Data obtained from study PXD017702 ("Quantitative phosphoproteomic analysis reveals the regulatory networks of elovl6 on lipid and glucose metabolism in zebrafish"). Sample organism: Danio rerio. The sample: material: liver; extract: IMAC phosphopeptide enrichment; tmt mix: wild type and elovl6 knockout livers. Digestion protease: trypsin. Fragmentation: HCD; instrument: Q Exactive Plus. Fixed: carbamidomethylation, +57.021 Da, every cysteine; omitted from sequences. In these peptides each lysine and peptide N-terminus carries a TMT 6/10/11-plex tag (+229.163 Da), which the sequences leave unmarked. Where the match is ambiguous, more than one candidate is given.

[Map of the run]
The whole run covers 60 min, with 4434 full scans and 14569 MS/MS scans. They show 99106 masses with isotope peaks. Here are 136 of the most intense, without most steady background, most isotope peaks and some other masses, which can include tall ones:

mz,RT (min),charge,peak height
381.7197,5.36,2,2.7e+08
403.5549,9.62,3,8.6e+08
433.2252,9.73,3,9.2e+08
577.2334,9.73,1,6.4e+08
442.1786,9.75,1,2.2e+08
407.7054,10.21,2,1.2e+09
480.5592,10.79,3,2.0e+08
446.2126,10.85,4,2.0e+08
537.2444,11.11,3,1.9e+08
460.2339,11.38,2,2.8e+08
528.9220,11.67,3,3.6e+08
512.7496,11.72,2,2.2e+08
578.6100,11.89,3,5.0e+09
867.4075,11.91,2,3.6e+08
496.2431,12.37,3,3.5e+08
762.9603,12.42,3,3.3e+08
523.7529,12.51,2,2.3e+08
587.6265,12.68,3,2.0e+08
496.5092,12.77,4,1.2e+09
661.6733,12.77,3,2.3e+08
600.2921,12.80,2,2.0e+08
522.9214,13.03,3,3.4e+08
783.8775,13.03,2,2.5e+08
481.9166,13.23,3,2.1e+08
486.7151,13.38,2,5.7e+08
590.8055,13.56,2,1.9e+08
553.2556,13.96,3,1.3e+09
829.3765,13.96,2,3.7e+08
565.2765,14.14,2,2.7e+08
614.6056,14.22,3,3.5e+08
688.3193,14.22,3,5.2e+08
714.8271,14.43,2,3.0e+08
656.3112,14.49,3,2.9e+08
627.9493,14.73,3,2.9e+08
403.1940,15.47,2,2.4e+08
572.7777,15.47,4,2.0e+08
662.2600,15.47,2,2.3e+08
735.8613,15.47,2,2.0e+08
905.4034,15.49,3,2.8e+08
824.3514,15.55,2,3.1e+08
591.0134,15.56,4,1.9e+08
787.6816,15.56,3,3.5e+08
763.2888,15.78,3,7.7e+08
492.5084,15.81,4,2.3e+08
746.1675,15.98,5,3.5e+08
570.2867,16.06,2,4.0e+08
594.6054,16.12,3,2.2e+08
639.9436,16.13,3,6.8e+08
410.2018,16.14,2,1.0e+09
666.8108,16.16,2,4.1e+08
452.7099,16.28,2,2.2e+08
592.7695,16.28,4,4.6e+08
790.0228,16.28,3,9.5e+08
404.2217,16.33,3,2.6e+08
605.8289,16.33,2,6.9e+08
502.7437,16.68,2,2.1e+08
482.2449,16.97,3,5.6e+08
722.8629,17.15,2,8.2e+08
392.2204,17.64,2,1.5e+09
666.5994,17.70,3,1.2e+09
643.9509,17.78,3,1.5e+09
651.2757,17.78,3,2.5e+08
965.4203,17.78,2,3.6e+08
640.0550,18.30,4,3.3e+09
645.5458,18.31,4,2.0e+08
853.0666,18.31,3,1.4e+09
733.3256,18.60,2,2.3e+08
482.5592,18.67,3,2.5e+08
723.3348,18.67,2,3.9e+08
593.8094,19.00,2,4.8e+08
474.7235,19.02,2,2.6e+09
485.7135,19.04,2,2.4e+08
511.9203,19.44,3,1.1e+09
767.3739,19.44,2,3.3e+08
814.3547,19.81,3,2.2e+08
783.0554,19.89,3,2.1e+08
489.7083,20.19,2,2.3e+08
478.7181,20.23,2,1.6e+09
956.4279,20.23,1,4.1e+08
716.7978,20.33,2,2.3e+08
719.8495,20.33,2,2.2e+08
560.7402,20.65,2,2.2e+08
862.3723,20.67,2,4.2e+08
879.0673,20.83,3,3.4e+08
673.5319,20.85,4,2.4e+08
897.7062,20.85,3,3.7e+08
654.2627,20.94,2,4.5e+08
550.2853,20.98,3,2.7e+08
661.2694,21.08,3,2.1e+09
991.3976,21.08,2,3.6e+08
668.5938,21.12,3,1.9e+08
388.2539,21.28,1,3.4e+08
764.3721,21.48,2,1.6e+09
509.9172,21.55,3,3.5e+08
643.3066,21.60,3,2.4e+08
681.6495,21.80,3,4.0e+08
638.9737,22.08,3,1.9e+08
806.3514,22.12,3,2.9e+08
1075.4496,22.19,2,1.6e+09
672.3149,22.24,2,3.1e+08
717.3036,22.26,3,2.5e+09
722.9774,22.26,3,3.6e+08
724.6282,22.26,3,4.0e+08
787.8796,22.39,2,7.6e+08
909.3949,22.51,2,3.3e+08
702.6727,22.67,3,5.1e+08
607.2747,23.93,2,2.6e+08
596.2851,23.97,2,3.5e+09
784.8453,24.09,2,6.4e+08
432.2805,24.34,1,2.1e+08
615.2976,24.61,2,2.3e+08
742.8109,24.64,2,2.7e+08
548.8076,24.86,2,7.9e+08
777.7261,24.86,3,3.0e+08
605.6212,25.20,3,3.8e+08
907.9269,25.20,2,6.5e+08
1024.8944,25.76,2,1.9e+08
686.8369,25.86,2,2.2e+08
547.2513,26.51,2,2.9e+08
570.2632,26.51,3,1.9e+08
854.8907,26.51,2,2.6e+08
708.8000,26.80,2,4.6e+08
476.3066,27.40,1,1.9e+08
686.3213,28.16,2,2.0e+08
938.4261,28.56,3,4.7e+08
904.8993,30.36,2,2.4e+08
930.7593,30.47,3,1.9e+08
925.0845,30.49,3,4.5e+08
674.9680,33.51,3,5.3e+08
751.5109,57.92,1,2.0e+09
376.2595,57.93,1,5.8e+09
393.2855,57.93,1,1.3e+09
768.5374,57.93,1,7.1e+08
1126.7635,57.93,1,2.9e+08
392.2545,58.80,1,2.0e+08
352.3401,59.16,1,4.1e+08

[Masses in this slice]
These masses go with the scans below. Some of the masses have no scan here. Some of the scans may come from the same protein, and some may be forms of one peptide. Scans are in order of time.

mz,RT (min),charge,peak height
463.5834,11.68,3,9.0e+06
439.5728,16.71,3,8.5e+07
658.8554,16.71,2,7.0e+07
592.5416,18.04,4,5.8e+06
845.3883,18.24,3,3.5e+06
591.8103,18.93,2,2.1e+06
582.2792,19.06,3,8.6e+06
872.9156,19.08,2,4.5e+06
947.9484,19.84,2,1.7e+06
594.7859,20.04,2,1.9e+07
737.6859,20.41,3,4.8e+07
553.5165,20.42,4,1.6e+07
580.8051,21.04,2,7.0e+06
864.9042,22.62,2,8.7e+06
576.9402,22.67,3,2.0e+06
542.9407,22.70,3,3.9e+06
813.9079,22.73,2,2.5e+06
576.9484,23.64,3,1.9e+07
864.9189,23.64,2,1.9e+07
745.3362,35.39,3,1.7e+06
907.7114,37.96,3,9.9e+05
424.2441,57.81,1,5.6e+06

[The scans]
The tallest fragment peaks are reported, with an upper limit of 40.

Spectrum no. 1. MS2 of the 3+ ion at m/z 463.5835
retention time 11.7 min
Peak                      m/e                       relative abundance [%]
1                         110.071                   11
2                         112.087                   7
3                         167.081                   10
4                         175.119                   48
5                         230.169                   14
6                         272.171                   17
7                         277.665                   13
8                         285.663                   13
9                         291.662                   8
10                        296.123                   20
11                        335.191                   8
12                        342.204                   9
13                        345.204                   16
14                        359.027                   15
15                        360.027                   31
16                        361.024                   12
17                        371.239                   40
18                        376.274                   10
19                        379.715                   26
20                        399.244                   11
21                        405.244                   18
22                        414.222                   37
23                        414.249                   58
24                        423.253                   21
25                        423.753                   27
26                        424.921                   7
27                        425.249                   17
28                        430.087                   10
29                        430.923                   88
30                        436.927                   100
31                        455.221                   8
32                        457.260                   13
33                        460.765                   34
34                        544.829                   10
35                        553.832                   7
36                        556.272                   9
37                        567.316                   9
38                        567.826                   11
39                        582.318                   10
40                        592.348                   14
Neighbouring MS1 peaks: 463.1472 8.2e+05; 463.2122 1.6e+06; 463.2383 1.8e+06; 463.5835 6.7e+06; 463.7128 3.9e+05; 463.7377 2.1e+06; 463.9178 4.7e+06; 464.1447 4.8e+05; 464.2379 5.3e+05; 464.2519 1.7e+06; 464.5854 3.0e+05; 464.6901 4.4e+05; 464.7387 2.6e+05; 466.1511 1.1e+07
Sequence: no reliable match

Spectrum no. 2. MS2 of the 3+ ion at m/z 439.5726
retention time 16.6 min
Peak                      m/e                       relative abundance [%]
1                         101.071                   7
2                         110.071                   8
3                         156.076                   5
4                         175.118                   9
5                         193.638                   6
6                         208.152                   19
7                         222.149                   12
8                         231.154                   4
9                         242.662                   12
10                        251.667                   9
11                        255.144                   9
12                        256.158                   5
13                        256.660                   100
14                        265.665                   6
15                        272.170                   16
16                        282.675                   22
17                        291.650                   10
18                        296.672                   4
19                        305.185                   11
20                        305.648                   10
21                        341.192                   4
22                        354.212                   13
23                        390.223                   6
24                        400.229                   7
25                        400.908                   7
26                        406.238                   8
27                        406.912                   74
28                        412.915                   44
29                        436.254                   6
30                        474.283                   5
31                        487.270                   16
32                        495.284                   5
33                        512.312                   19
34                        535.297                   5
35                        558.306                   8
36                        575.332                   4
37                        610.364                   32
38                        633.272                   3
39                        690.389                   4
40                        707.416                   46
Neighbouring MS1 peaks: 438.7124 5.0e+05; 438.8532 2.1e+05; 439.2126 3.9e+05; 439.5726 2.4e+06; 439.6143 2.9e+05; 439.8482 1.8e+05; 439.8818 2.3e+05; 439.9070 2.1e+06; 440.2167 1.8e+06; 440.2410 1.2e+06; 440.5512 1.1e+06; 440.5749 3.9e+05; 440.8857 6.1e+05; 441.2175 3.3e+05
Sequence: RGS[Phospho]PPLQPR (99%)
Matched peaks: imm. Q = 101.071 | y1+ = 175.118 | b1++ = 193.638 | b2++ = 222.149 | y2-NH3+ = 255.144 | b3-H3PO4++ = 256.660 | y2+ = 272.170 | b4-H3PO4++ = 305.185 | b3++ = 305.648 | y6++ = 354.212 | y3+ = 400.229 | precursor-H3PO4+++ = 406.912 | int(PPLQ) = 436.254 | b7-H3PO4++ = 474.283 | b3-H3PO4+ = 512.312 | y5+ = 610.364 | y6-NH3+ = 690.389 | y6+ = 707.416

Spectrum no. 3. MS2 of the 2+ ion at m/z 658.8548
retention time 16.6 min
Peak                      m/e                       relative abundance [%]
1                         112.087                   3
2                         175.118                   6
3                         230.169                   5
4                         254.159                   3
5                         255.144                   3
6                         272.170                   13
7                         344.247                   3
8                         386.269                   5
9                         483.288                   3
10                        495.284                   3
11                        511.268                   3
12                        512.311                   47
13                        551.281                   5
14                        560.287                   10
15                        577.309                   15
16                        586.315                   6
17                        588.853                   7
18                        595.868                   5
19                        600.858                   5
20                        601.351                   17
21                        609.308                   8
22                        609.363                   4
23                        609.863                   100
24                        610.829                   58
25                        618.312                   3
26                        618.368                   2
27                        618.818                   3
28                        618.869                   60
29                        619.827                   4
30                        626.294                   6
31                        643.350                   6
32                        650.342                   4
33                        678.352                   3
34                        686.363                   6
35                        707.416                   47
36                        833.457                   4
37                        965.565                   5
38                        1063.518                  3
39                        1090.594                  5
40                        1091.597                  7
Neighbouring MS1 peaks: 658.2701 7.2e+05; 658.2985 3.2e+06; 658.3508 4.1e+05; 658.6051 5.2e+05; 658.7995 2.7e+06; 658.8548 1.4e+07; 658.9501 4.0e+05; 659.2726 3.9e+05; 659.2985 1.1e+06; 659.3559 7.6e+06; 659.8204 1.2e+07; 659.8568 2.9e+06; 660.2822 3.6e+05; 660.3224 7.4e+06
Same neutral mass as scan 2, at another charge and at about the same time. Shared peaks include that scan's y1+, y2+ and y6+.
Sequence: RGS[Phospho]PPLQPR (99%)
Matched peaks: imm. R-NH3 = 112.087 | y1+ = 175.118 | tag ion = 230.169 | y2-H2O+ = 254.159 | y2-NH3+ = 255.144 | y2+ = 272.170 | b1+ = 386.269 | b3-H3PO4+ = 512.311 | b4-H3PO4+ = 609.363 | precursor-H3PO4++ = 609.863 | precursor-NH3++ = 650.342 | y6+ = 707.416 | y8-H3PO4+ = 833.457

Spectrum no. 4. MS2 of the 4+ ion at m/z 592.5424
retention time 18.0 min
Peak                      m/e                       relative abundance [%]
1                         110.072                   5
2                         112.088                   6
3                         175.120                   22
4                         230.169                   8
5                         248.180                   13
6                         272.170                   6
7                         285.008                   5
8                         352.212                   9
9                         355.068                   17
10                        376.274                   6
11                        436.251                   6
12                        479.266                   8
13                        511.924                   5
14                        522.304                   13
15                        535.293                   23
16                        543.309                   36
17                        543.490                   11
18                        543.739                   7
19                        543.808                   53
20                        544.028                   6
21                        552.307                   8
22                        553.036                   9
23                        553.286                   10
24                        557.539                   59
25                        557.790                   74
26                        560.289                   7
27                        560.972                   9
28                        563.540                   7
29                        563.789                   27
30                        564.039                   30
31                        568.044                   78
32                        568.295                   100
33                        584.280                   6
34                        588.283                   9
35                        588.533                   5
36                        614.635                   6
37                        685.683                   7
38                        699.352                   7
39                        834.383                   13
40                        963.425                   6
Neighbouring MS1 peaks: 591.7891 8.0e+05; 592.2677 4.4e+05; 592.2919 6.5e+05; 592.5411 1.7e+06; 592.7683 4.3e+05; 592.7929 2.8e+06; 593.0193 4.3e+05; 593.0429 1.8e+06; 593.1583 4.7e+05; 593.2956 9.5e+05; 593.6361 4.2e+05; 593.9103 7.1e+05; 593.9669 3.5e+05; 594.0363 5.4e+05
Sequence: LSCEDEERPIASRS[Phospho]PRR (70%) / LSCEDEERPIAS[Phospho]RSPRR (20%)
Matched peaks under the best match: imm. R-NH3 = 112.088 | y1+ = 175.120 | tag ion = 230.169 | y12+++ = 511.924 | y9++ = 560.289 | precursor-H3PO4++++ = 568.044 | precursor-H3PO4++++ iso1 = 568.295 | precursor-NH3++++ = 588.283 | precursor-NH3++++ iso1 = 588.533 | b5+ = 834.383 | b6+ = 963.425

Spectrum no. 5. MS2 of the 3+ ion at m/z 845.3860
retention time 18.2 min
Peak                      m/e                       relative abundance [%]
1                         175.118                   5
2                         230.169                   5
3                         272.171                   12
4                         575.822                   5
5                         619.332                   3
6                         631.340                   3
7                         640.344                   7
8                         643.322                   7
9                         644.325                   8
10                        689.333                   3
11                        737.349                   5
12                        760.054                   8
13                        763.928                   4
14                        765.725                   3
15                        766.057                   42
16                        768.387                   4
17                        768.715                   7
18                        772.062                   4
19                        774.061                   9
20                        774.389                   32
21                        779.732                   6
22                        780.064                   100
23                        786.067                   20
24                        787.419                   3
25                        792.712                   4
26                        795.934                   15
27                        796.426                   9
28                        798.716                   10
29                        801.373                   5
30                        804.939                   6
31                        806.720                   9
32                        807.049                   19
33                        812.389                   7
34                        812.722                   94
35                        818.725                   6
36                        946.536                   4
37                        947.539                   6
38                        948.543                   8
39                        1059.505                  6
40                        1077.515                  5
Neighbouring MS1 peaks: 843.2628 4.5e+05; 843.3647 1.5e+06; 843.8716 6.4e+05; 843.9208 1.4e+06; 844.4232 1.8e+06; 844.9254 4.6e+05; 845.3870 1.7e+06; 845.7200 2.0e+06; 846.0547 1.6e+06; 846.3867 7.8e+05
Sequence: S[Phospho]RLSCEDEERPIASRS[Phospho]PR (50%) / SRLS[Phospho]CEDEERPIASRS[Phospho]PR (25%) / S[Phospho]RLSCEDEERPIAS[Phospho]RSPR (5%)
Matched peaks under the best match: y1+ = 175.118 | tag ion = 230.169 | y2+ = 272.171 | y10-H3PO4++ = 575.822 | y11-H3PO4++ = 640.344 | y11++ = 689.333 | b10-H3PO4++ = 737.349 | precursor-H3PO4+++ = 812.722 | b7-H3PO4+ = 1059.505

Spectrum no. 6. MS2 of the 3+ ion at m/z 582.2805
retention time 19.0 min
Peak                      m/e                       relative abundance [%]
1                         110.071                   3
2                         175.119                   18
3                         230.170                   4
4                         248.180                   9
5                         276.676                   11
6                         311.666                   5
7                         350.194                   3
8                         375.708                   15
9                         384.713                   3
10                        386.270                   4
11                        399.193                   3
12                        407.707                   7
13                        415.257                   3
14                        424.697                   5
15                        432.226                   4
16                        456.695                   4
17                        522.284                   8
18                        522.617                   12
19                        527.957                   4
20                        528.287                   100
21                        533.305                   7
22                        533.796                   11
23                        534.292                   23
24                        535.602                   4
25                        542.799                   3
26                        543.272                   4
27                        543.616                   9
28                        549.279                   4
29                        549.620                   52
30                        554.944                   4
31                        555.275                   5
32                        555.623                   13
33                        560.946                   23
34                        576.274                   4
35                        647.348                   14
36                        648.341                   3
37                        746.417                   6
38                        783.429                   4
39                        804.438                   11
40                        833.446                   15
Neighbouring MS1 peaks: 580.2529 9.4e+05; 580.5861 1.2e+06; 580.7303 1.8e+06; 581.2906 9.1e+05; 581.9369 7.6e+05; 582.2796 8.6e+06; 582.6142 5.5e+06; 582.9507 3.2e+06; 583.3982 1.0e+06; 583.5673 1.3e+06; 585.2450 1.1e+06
Sequence: RPS[Phospho]M[Oxidation]DSVNSASLR (99%)
Matched peaks: y1+ = 175.119 | tag ion = 230.170 | b3-H3PO4++ = 276.676 | b4-H3PO4++ = 350.194 | b1+ = 386.270 | b5-H3PO4++ = 407.707 | b5++ = 456.695 | y5+ = 533.305 | precursor-H3PO4+++ = 549.620 | precursor-CH4SO+++ = 560.946 | precursor-H2O+++ = 576.274 | y6+ = 647.348 | y7+ = 746.417 | y8+ = 833.446

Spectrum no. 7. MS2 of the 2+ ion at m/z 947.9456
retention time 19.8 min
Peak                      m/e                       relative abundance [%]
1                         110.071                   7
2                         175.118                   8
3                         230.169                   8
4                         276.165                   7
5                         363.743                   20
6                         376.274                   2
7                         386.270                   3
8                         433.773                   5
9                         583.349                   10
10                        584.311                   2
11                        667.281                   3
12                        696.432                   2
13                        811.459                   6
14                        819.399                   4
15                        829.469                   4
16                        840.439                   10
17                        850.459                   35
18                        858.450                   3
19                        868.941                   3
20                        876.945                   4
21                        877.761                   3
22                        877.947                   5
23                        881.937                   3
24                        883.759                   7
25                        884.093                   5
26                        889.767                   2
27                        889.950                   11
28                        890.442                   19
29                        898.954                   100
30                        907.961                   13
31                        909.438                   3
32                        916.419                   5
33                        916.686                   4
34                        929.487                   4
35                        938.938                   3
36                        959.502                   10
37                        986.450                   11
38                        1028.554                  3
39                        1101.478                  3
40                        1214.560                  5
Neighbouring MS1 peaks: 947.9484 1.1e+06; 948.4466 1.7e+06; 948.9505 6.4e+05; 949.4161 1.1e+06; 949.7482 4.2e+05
Sequence: RNT[Phospho]IDSTSSFSQSR (90%)
Matched peaks: y1+ = 175.118 | tag ion = 230.169 | b1+ = 386.270 | b3-H3PO4+ = 583.349 | b4-H3PO4+ = 696.432 | b5-H3PO4+ = 811.459 | precursor-H3PO4++ = 898.954 | b5+ = 909.438 | precursor-H2O++ = 938.938 | y9+ = 986.450 | y10+ = 1101.478 | y11+ = 1214.560

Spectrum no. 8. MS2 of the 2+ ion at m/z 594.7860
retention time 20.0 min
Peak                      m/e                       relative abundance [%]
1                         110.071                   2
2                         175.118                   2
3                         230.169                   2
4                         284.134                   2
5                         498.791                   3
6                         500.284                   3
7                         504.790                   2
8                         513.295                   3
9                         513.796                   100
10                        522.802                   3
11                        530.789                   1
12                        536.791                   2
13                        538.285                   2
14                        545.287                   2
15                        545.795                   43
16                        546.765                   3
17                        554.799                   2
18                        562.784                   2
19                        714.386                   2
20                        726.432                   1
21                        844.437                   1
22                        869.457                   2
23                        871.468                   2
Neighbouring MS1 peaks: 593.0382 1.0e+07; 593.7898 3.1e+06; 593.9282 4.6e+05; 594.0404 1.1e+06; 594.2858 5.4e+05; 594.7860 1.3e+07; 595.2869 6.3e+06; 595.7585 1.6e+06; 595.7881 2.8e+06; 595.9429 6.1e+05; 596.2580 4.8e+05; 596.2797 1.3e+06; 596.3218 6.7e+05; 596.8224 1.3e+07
Sequence: M[Oxidation]GVS[Phospho]GLGSR (50%) / M[Oxidation]GVSGLGS[Phospho]R (40%)
Matched peaks under the best match: y1+ = 175.118 | tag ion = 230.169 | precursor-H3PO4++ = 545.795 | precursor-CH4SO++ = 562.784 | y8-H3PO4+ = 714.386

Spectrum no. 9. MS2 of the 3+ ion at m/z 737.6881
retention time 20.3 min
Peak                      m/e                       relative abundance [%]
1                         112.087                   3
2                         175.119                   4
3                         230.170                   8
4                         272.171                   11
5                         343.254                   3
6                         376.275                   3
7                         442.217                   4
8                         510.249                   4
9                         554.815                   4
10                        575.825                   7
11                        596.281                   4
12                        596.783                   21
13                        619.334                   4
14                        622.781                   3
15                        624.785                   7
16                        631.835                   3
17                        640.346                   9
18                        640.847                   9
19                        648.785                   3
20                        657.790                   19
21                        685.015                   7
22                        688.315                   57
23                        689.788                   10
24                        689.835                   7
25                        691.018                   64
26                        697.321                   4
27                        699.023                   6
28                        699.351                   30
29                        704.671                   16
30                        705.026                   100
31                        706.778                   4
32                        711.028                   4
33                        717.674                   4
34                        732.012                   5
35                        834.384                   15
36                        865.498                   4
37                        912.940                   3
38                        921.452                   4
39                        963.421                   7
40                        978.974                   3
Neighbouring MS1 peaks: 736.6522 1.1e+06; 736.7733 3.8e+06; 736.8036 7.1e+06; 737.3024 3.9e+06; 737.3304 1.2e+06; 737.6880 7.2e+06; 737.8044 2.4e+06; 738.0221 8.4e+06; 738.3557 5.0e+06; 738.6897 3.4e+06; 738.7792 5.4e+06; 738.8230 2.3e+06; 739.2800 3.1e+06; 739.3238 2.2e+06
Sequence: LSCEDEERPIASRS[Phospho]PR (75%) / LSCEDEERPIAS[Phospho]RSPR (10%)
Matched peaks under the best match: imm. R-NH3 = 112.087 | y1+ = 175.119 | tag ion = 230.170 | y2+ = 272.171 | b1+ = 343.254 | y10-H3PO4++ = 575.825 | b8++ = 624.785 | y11-H3PO4++ = 640.346 | y11-H3PO4++ iso1 = 640.847 | precursor-H3PO4+++ = 705.026 | precursor-NH3+++ = 732.012 | b5+ = 834.384 | y8-H3PO4+ = 865.498 | b14-H3PO4++ = 921.452 | b6+ = 963.421

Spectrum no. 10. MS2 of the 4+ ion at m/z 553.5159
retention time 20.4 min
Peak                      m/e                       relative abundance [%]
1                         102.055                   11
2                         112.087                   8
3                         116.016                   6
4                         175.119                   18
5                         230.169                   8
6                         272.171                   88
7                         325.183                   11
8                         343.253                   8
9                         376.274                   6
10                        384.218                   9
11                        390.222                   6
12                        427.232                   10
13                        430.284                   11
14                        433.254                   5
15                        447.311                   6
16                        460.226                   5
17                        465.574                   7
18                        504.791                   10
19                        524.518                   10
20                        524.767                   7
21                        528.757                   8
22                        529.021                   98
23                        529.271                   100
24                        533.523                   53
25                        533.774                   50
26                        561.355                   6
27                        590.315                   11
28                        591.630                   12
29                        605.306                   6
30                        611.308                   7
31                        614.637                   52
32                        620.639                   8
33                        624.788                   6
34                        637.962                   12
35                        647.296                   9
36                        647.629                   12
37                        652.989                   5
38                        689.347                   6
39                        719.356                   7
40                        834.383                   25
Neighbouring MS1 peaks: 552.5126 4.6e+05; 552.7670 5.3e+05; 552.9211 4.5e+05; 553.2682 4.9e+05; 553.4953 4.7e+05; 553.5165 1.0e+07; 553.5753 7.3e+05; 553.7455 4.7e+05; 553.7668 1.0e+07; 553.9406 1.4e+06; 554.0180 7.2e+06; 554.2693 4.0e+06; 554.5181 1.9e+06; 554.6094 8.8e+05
Sequence: LSCEDEERPIASRS[Phospho]PR (95%) / LSCEDEERPIAS[Phospho]RSPR (5%)
Matched peaks under the best match: imm. E = 102.055 | imm. R-NH3 = 112.087 | y1+ = 175.119 | tag ion = 230.169 | y2+ = 272.171 | b1+ = 343.253 | b2+ = 430.284 | y8-H3PO4++ = 433.254 | precursor-H3PO4++++ = 529.021 | precursor-H3PO4++++ iso1 = 529.271 | b3+ = 590.315 | b13+++ = 591.630 | b8++ = 624.788 | b14+++ = 647.296 | b14+++ iso1 = 647.629 | b4+ = 719.356 | b5+ = 834.383

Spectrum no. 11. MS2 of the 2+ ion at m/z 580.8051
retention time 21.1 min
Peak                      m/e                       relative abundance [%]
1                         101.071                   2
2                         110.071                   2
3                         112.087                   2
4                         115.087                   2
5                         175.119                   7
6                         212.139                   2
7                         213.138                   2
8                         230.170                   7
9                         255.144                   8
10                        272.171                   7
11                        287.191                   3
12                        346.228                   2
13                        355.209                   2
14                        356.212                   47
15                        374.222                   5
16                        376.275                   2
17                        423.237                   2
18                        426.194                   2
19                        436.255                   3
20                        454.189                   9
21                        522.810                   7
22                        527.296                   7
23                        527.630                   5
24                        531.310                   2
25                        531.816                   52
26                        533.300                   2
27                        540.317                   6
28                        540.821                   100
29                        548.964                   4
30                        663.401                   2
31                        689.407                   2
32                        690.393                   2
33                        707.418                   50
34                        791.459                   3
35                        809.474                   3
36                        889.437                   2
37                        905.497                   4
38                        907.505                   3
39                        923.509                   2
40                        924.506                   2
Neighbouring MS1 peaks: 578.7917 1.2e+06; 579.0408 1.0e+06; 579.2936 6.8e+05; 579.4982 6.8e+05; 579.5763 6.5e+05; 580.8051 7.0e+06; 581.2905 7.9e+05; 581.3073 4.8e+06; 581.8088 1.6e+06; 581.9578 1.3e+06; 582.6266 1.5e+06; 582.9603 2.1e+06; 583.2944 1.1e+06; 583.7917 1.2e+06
Relative to scan 3, this peptide measures about 156.10 Da lighter. Recurring here: that scan's y1+, y2+ and y6+.
Sequence: GS[Phospho]PPLQPR (99%)
Matched peaks: imm. Q = 101.071 | imm. R-NH3 = 112.087 | y1+ = 175.119 | tag ion = 230.170 | y2-NH3+ = 255.144 | y2+ = 272.171 | b1+ = 287.191 | b2-H3PO4+ = 356.212 | a2+ = 426.194 | int(PPLQ) = 436.255 | b2+ = 454.189 | precursor-H3PO4++ = 531.816 | b5-H3PO4+ = 663.401 | y6-NH3+ = 690.393 | y6+ = 707.418 | b6-H3PO4+ = 791.459 | b6+ = 889.437

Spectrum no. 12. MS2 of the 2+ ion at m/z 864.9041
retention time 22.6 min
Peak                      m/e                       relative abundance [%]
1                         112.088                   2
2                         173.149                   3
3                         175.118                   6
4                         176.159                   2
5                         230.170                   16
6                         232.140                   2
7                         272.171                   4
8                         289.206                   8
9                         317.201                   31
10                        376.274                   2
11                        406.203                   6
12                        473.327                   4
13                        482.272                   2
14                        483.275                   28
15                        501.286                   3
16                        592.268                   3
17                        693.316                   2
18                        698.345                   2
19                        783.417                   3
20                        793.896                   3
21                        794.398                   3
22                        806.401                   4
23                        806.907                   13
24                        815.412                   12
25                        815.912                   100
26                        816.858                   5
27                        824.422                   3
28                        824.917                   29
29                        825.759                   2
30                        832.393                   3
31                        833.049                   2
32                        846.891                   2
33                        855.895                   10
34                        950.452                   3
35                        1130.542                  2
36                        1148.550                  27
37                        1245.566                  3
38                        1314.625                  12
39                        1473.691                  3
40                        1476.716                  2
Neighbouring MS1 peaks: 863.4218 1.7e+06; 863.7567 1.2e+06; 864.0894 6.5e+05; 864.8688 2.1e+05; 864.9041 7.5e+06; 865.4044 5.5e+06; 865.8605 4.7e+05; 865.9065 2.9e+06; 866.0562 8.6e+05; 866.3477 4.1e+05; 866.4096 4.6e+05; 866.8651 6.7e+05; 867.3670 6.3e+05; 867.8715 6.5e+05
Sequence: SPS[Phospho]PTSGLTGESSGR (95%)
Matched peaks: imm. R-NH3 = 112.088 | y1+ = 175.118 | tag ion = 230.170 | y2+ = 232.140 | a1+ = 289.206 | b1+ = 317.201 | y4+ = 406.203 | b3-H3PO4+ = 483.275 | y6+ = 592.268 | y7+ = 693.316 | y8+ = 806.401 | precursor-H3PO4++ = 815.912 | precursor-H2O++ = 855.895 | y10+ = 950.452 | y12-H2O+ = 1130.542 | y12+ = 1148.550 | y14-H3PO4+ = 1314.625

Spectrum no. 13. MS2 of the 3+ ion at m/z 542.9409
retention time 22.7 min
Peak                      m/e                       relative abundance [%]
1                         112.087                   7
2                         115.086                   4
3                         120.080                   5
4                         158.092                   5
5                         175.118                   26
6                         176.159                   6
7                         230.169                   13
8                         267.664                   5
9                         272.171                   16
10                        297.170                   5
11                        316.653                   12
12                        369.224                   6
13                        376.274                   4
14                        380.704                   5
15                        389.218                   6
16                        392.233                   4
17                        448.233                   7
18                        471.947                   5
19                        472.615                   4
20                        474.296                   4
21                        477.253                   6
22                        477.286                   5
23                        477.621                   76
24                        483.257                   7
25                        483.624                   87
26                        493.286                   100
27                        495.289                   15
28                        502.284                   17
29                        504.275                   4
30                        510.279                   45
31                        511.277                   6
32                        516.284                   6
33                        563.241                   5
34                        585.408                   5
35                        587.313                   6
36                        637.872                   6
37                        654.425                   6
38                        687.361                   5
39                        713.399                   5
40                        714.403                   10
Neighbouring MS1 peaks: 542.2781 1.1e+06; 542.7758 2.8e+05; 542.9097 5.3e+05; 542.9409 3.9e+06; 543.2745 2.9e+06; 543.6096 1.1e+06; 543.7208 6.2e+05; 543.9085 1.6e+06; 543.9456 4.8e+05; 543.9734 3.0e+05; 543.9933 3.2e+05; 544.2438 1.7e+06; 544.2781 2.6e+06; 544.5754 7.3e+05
Sequence: NAS[Phospho]HRS[Phospho]LILAR (90%)
Matched peaks: imm. R-NH3 = 112.087 | y1-NH3+ = 158.092 | y1+ = 175.118 | tag ion = 230.169 | b5-H3PO4++ = 389.218 | y8-H3PO4++ = 474.296 | precursor-H3PO4+++ = 510.279 | y5+ = 585.408 | y6-H3PO4+ = 654.425

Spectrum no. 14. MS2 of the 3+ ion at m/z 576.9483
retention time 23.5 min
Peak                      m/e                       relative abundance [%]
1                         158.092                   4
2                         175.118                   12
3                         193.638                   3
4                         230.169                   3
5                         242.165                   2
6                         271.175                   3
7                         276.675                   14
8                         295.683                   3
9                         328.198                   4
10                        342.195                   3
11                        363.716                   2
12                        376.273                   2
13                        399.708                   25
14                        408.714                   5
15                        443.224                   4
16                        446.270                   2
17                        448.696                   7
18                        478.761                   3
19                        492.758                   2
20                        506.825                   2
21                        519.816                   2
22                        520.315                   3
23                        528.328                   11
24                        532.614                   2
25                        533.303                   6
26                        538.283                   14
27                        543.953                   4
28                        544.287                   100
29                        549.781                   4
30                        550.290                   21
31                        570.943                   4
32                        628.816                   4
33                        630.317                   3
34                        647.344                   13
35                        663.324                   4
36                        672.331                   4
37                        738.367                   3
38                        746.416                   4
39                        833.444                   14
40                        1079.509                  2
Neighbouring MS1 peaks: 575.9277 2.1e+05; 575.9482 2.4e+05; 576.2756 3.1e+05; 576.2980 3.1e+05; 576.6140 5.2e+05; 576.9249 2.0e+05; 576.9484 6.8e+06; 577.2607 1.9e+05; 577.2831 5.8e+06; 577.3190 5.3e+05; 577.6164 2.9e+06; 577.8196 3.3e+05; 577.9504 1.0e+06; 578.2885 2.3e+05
Relative to scan 6, the neutral mass is about 16.00 Da lighter. Recurring here: that scan's y1+, y5+, y6+, y7+ and y8+. Shifted by that mass, divided by the ion's charge: that scan's b5++ to 448.696.
Sequence: RPS[Phospho]MDSVNSASLR (99%)
Matched peaks: y1-NH3+ = 158.092 | y1+ = 175.118 | b1++ = 193.638 | tag ion = 230.169 | b2++ = 242.165 | y2-NH3+ = 271.175 | b3-H3PO4++ = 276.675 | b4-H3PO4++ = 342.195 | b5-H3PO4++ = 399.708 | y8-NH3++ = 408.714 | b6-H3PO4++ = 443.224 | y4+ = 446.270 | b5++ = 448.696 | b7-H3PO4++ = 492.758 | y5+ = 533.303 | precursor-H3PO4+++ = 544.287 | b8-H3PO4++ = 549.781 | precursor-H2O+++ = 570.943 | b10-H3PO4++ = 628.816 | y6-NH3+ = 630.317 | y6+ = 647.344 | b11-H3PO4++ = 672.331 | y7+ = 746.416 | y8+ = 833.444 | y10+ = 1079.509

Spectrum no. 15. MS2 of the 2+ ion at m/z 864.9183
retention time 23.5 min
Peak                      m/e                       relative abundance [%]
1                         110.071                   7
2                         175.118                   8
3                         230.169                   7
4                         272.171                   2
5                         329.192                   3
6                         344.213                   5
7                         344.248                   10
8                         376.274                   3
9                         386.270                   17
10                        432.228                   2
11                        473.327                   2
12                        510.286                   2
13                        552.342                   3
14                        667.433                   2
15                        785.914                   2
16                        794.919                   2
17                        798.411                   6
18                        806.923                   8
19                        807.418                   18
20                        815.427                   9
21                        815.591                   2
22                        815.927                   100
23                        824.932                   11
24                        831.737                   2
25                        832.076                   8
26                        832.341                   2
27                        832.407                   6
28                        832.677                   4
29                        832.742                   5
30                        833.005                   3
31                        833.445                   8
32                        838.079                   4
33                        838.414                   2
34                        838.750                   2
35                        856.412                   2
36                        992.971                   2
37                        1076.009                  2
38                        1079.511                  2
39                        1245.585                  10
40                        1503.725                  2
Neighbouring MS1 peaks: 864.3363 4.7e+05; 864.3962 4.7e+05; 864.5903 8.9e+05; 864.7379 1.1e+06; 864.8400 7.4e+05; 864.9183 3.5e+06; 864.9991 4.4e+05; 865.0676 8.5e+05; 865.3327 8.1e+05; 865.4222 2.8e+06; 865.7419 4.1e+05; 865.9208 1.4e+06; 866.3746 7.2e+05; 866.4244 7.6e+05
The same neutral mass as scan 14, at another charge and at about the same time. Recurring here: scan 14's y1+, y8+ and y10+.
Sequence: RPS[Phospho]MDSVNSASLR (90%)
Matched peaks: y1+ = 175.118 | tag ion = 230.169 | b1+ = 386.270 | b3-H3PO4+ = 552.342 | b5-H3PO4+ = 798.411 | y8-H2O+ = 815.427 | precursor-H3PO4++ = 815.927 | y8+ = 833.445 | precursor-NH3++ = 856.412 | y10+ = 1079.511 | y12-H3PO4+ = 1245.585

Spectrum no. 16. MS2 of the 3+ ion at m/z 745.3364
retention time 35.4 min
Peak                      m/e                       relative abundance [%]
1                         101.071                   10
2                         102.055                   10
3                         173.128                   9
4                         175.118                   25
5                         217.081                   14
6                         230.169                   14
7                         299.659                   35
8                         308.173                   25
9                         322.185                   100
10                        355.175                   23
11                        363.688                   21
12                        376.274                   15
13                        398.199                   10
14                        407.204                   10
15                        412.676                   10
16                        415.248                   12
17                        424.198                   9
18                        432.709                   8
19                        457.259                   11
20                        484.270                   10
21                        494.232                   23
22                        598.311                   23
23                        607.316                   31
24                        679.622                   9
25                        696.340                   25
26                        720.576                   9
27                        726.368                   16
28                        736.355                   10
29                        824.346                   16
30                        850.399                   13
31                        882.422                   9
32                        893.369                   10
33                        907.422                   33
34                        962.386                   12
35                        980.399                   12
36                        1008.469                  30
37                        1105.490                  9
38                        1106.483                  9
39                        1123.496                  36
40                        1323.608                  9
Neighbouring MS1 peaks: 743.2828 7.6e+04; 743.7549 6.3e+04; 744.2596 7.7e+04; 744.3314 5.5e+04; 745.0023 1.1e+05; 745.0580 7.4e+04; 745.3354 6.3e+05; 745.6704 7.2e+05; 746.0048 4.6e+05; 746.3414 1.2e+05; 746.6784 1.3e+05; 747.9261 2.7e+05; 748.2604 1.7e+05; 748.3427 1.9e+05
Sequence: ANS[Phospho]NQSSLDTGNELGDFR (99%)
Matched peaks: imm. Q = 101.071 | imm. E = 102.055 | y1+ = 175.118 | int(DT) = 217.081 | tag ion = 230.169 | y2+ = 322.185 | b2+ = 415.248 | b3-H3PO4+ = 484.270 | y4+ = 494.232 | b4-H3PO4+ = 598.311 | y5+ = 607.316 | b5-H3PO4+ = 726.368 | y6+ = 736.355 | b5+ = 824.346 | y7+ = 850.399 | b6-H2O+ = 893.369 | y8+ = 907.422 | b7-H2O+ = 980.399 | y9+ = 1008.469 | y10-H2O+ = 1105.490 | y10+ = 1123.496 | y12+ = 1323.608

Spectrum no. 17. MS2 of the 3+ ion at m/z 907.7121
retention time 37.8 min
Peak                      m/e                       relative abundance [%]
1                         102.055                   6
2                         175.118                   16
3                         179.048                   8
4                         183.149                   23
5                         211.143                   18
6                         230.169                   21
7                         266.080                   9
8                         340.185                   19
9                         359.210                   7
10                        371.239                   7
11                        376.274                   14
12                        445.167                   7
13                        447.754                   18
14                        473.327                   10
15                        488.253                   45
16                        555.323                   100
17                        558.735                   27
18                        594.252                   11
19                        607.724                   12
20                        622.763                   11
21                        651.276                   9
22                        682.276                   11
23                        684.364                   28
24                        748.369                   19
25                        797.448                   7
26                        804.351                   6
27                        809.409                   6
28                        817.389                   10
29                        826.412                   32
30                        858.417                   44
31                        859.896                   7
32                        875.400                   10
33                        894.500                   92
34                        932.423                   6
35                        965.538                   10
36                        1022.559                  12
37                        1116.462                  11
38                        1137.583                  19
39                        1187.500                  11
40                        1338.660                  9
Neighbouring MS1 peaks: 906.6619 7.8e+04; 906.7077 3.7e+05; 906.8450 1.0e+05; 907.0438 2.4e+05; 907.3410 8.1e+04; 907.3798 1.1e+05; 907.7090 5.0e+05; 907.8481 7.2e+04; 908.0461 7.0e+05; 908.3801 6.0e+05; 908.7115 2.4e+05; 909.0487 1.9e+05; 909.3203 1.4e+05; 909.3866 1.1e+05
Sequence: SDSGSSGGHEN[Deamidated]GEHPQY[Phospho]RHTDR with an M+1 precursor (10%) / S[Phospho]DSGSSGGHENGEHPQYRHTDR with an M+2 precursor (10%) / SDSGSSGGHENGEHPQ[Deamidated]Y[Phospho]RHTDR with an M+1 precursor (10%) / SDSGSSGGHENGEHPQY[Phospho]RHTDR with an M+2 precursor (5%)
Matched peaks under the best match: imm. E = 102.055 | y1+ = 175.118 | tag ion = 230.169 | y5+ = 684.364

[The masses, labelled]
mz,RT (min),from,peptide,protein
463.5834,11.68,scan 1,unlabelled,-
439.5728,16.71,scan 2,RGS[Phospho]PPLQPR,pak4
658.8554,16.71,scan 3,RGS[Phospho]PPLQPR,pak4
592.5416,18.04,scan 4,LSCEDEERPIASRS[Phospho]PRR (site uncertain),lin9
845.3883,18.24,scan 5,S[Phospho]RLSCEDEERPIASRS[Phospho]PR (site uncertain),lin9
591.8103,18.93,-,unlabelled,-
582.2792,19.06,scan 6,RPS[Phospho]M[Oxidation]DSVNSASLR,phldb1b
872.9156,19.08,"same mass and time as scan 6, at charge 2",RPS[Phospho]M[Oxidation]DSVNSASLR,phldb1b
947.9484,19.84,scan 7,RNT[Phospho]IDSTSSFSQSR,cables1
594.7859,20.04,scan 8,M[Oxidation]GVS[Phospho]GLGSR (site uncertain),phldb1b
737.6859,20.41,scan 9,LSCEDEERPIASRS[Phospho]PR (site uncertain),lin9
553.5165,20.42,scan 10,LSCEDEERPIASRS[Phospho]PR (site uncertain),lin9
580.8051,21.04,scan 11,GS[Phospho]PPLQPR,pak4
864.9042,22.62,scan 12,SPS[Phospho]PTSGLTGESSGR,phldb1b
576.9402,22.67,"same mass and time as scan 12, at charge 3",SPS[Phospho]PTSGLTGESSGR,phldb1b
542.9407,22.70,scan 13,NAS[Phospho]HRS[Phospho]LILAR,cables1
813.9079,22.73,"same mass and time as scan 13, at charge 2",NAS[Phospho]HRS[Phospho]LILAR,cables1
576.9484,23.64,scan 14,RPS[Phospho]MDSVNSASLR,phldb1b
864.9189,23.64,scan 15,RPS[Phospho]MDSVNSASLR,phldb1b
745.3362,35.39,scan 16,ANS[Phospho]NQSSLDTGNELGDFR,cables1
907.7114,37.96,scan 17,SDSGSSGGHEN[Deamidated]GEHPQY[Phospho]RHTDR with an M+1 precursor (only a guess),"pak4, if the peptide is right"
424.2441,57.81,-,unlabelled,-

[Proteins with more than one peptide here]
- Scans 2, 3 and 11: 2 peptides of non-specific serine/threonine protein kinase (pak4, F1QZR2). These scans cover residues 101-109 of its 664 residues. Scan 17 may belong here too.
- Scans 4, 5, 9 and 10: 3 peptides of Protein lin-9 homolog (lin9, Q5RHQ8). These scans cover residues 60-78 of its 543 residues.
- Scans 6, 8, 12, 14 and 15: 3 peptides of Pleckstrin homology-like domain family B member 1 isoform X1 (phldb1b, A0AC58HCC6). These scans cover residues 595-609, 720-728 and 735-747 of its 1595 residues.
- Scans 7, 13 and 16: 3 peptides of CDK5 and ABL1 enzyme substrate 1 (cables1, A7YX81). These scans cover residues 305-347 of its 525 residues.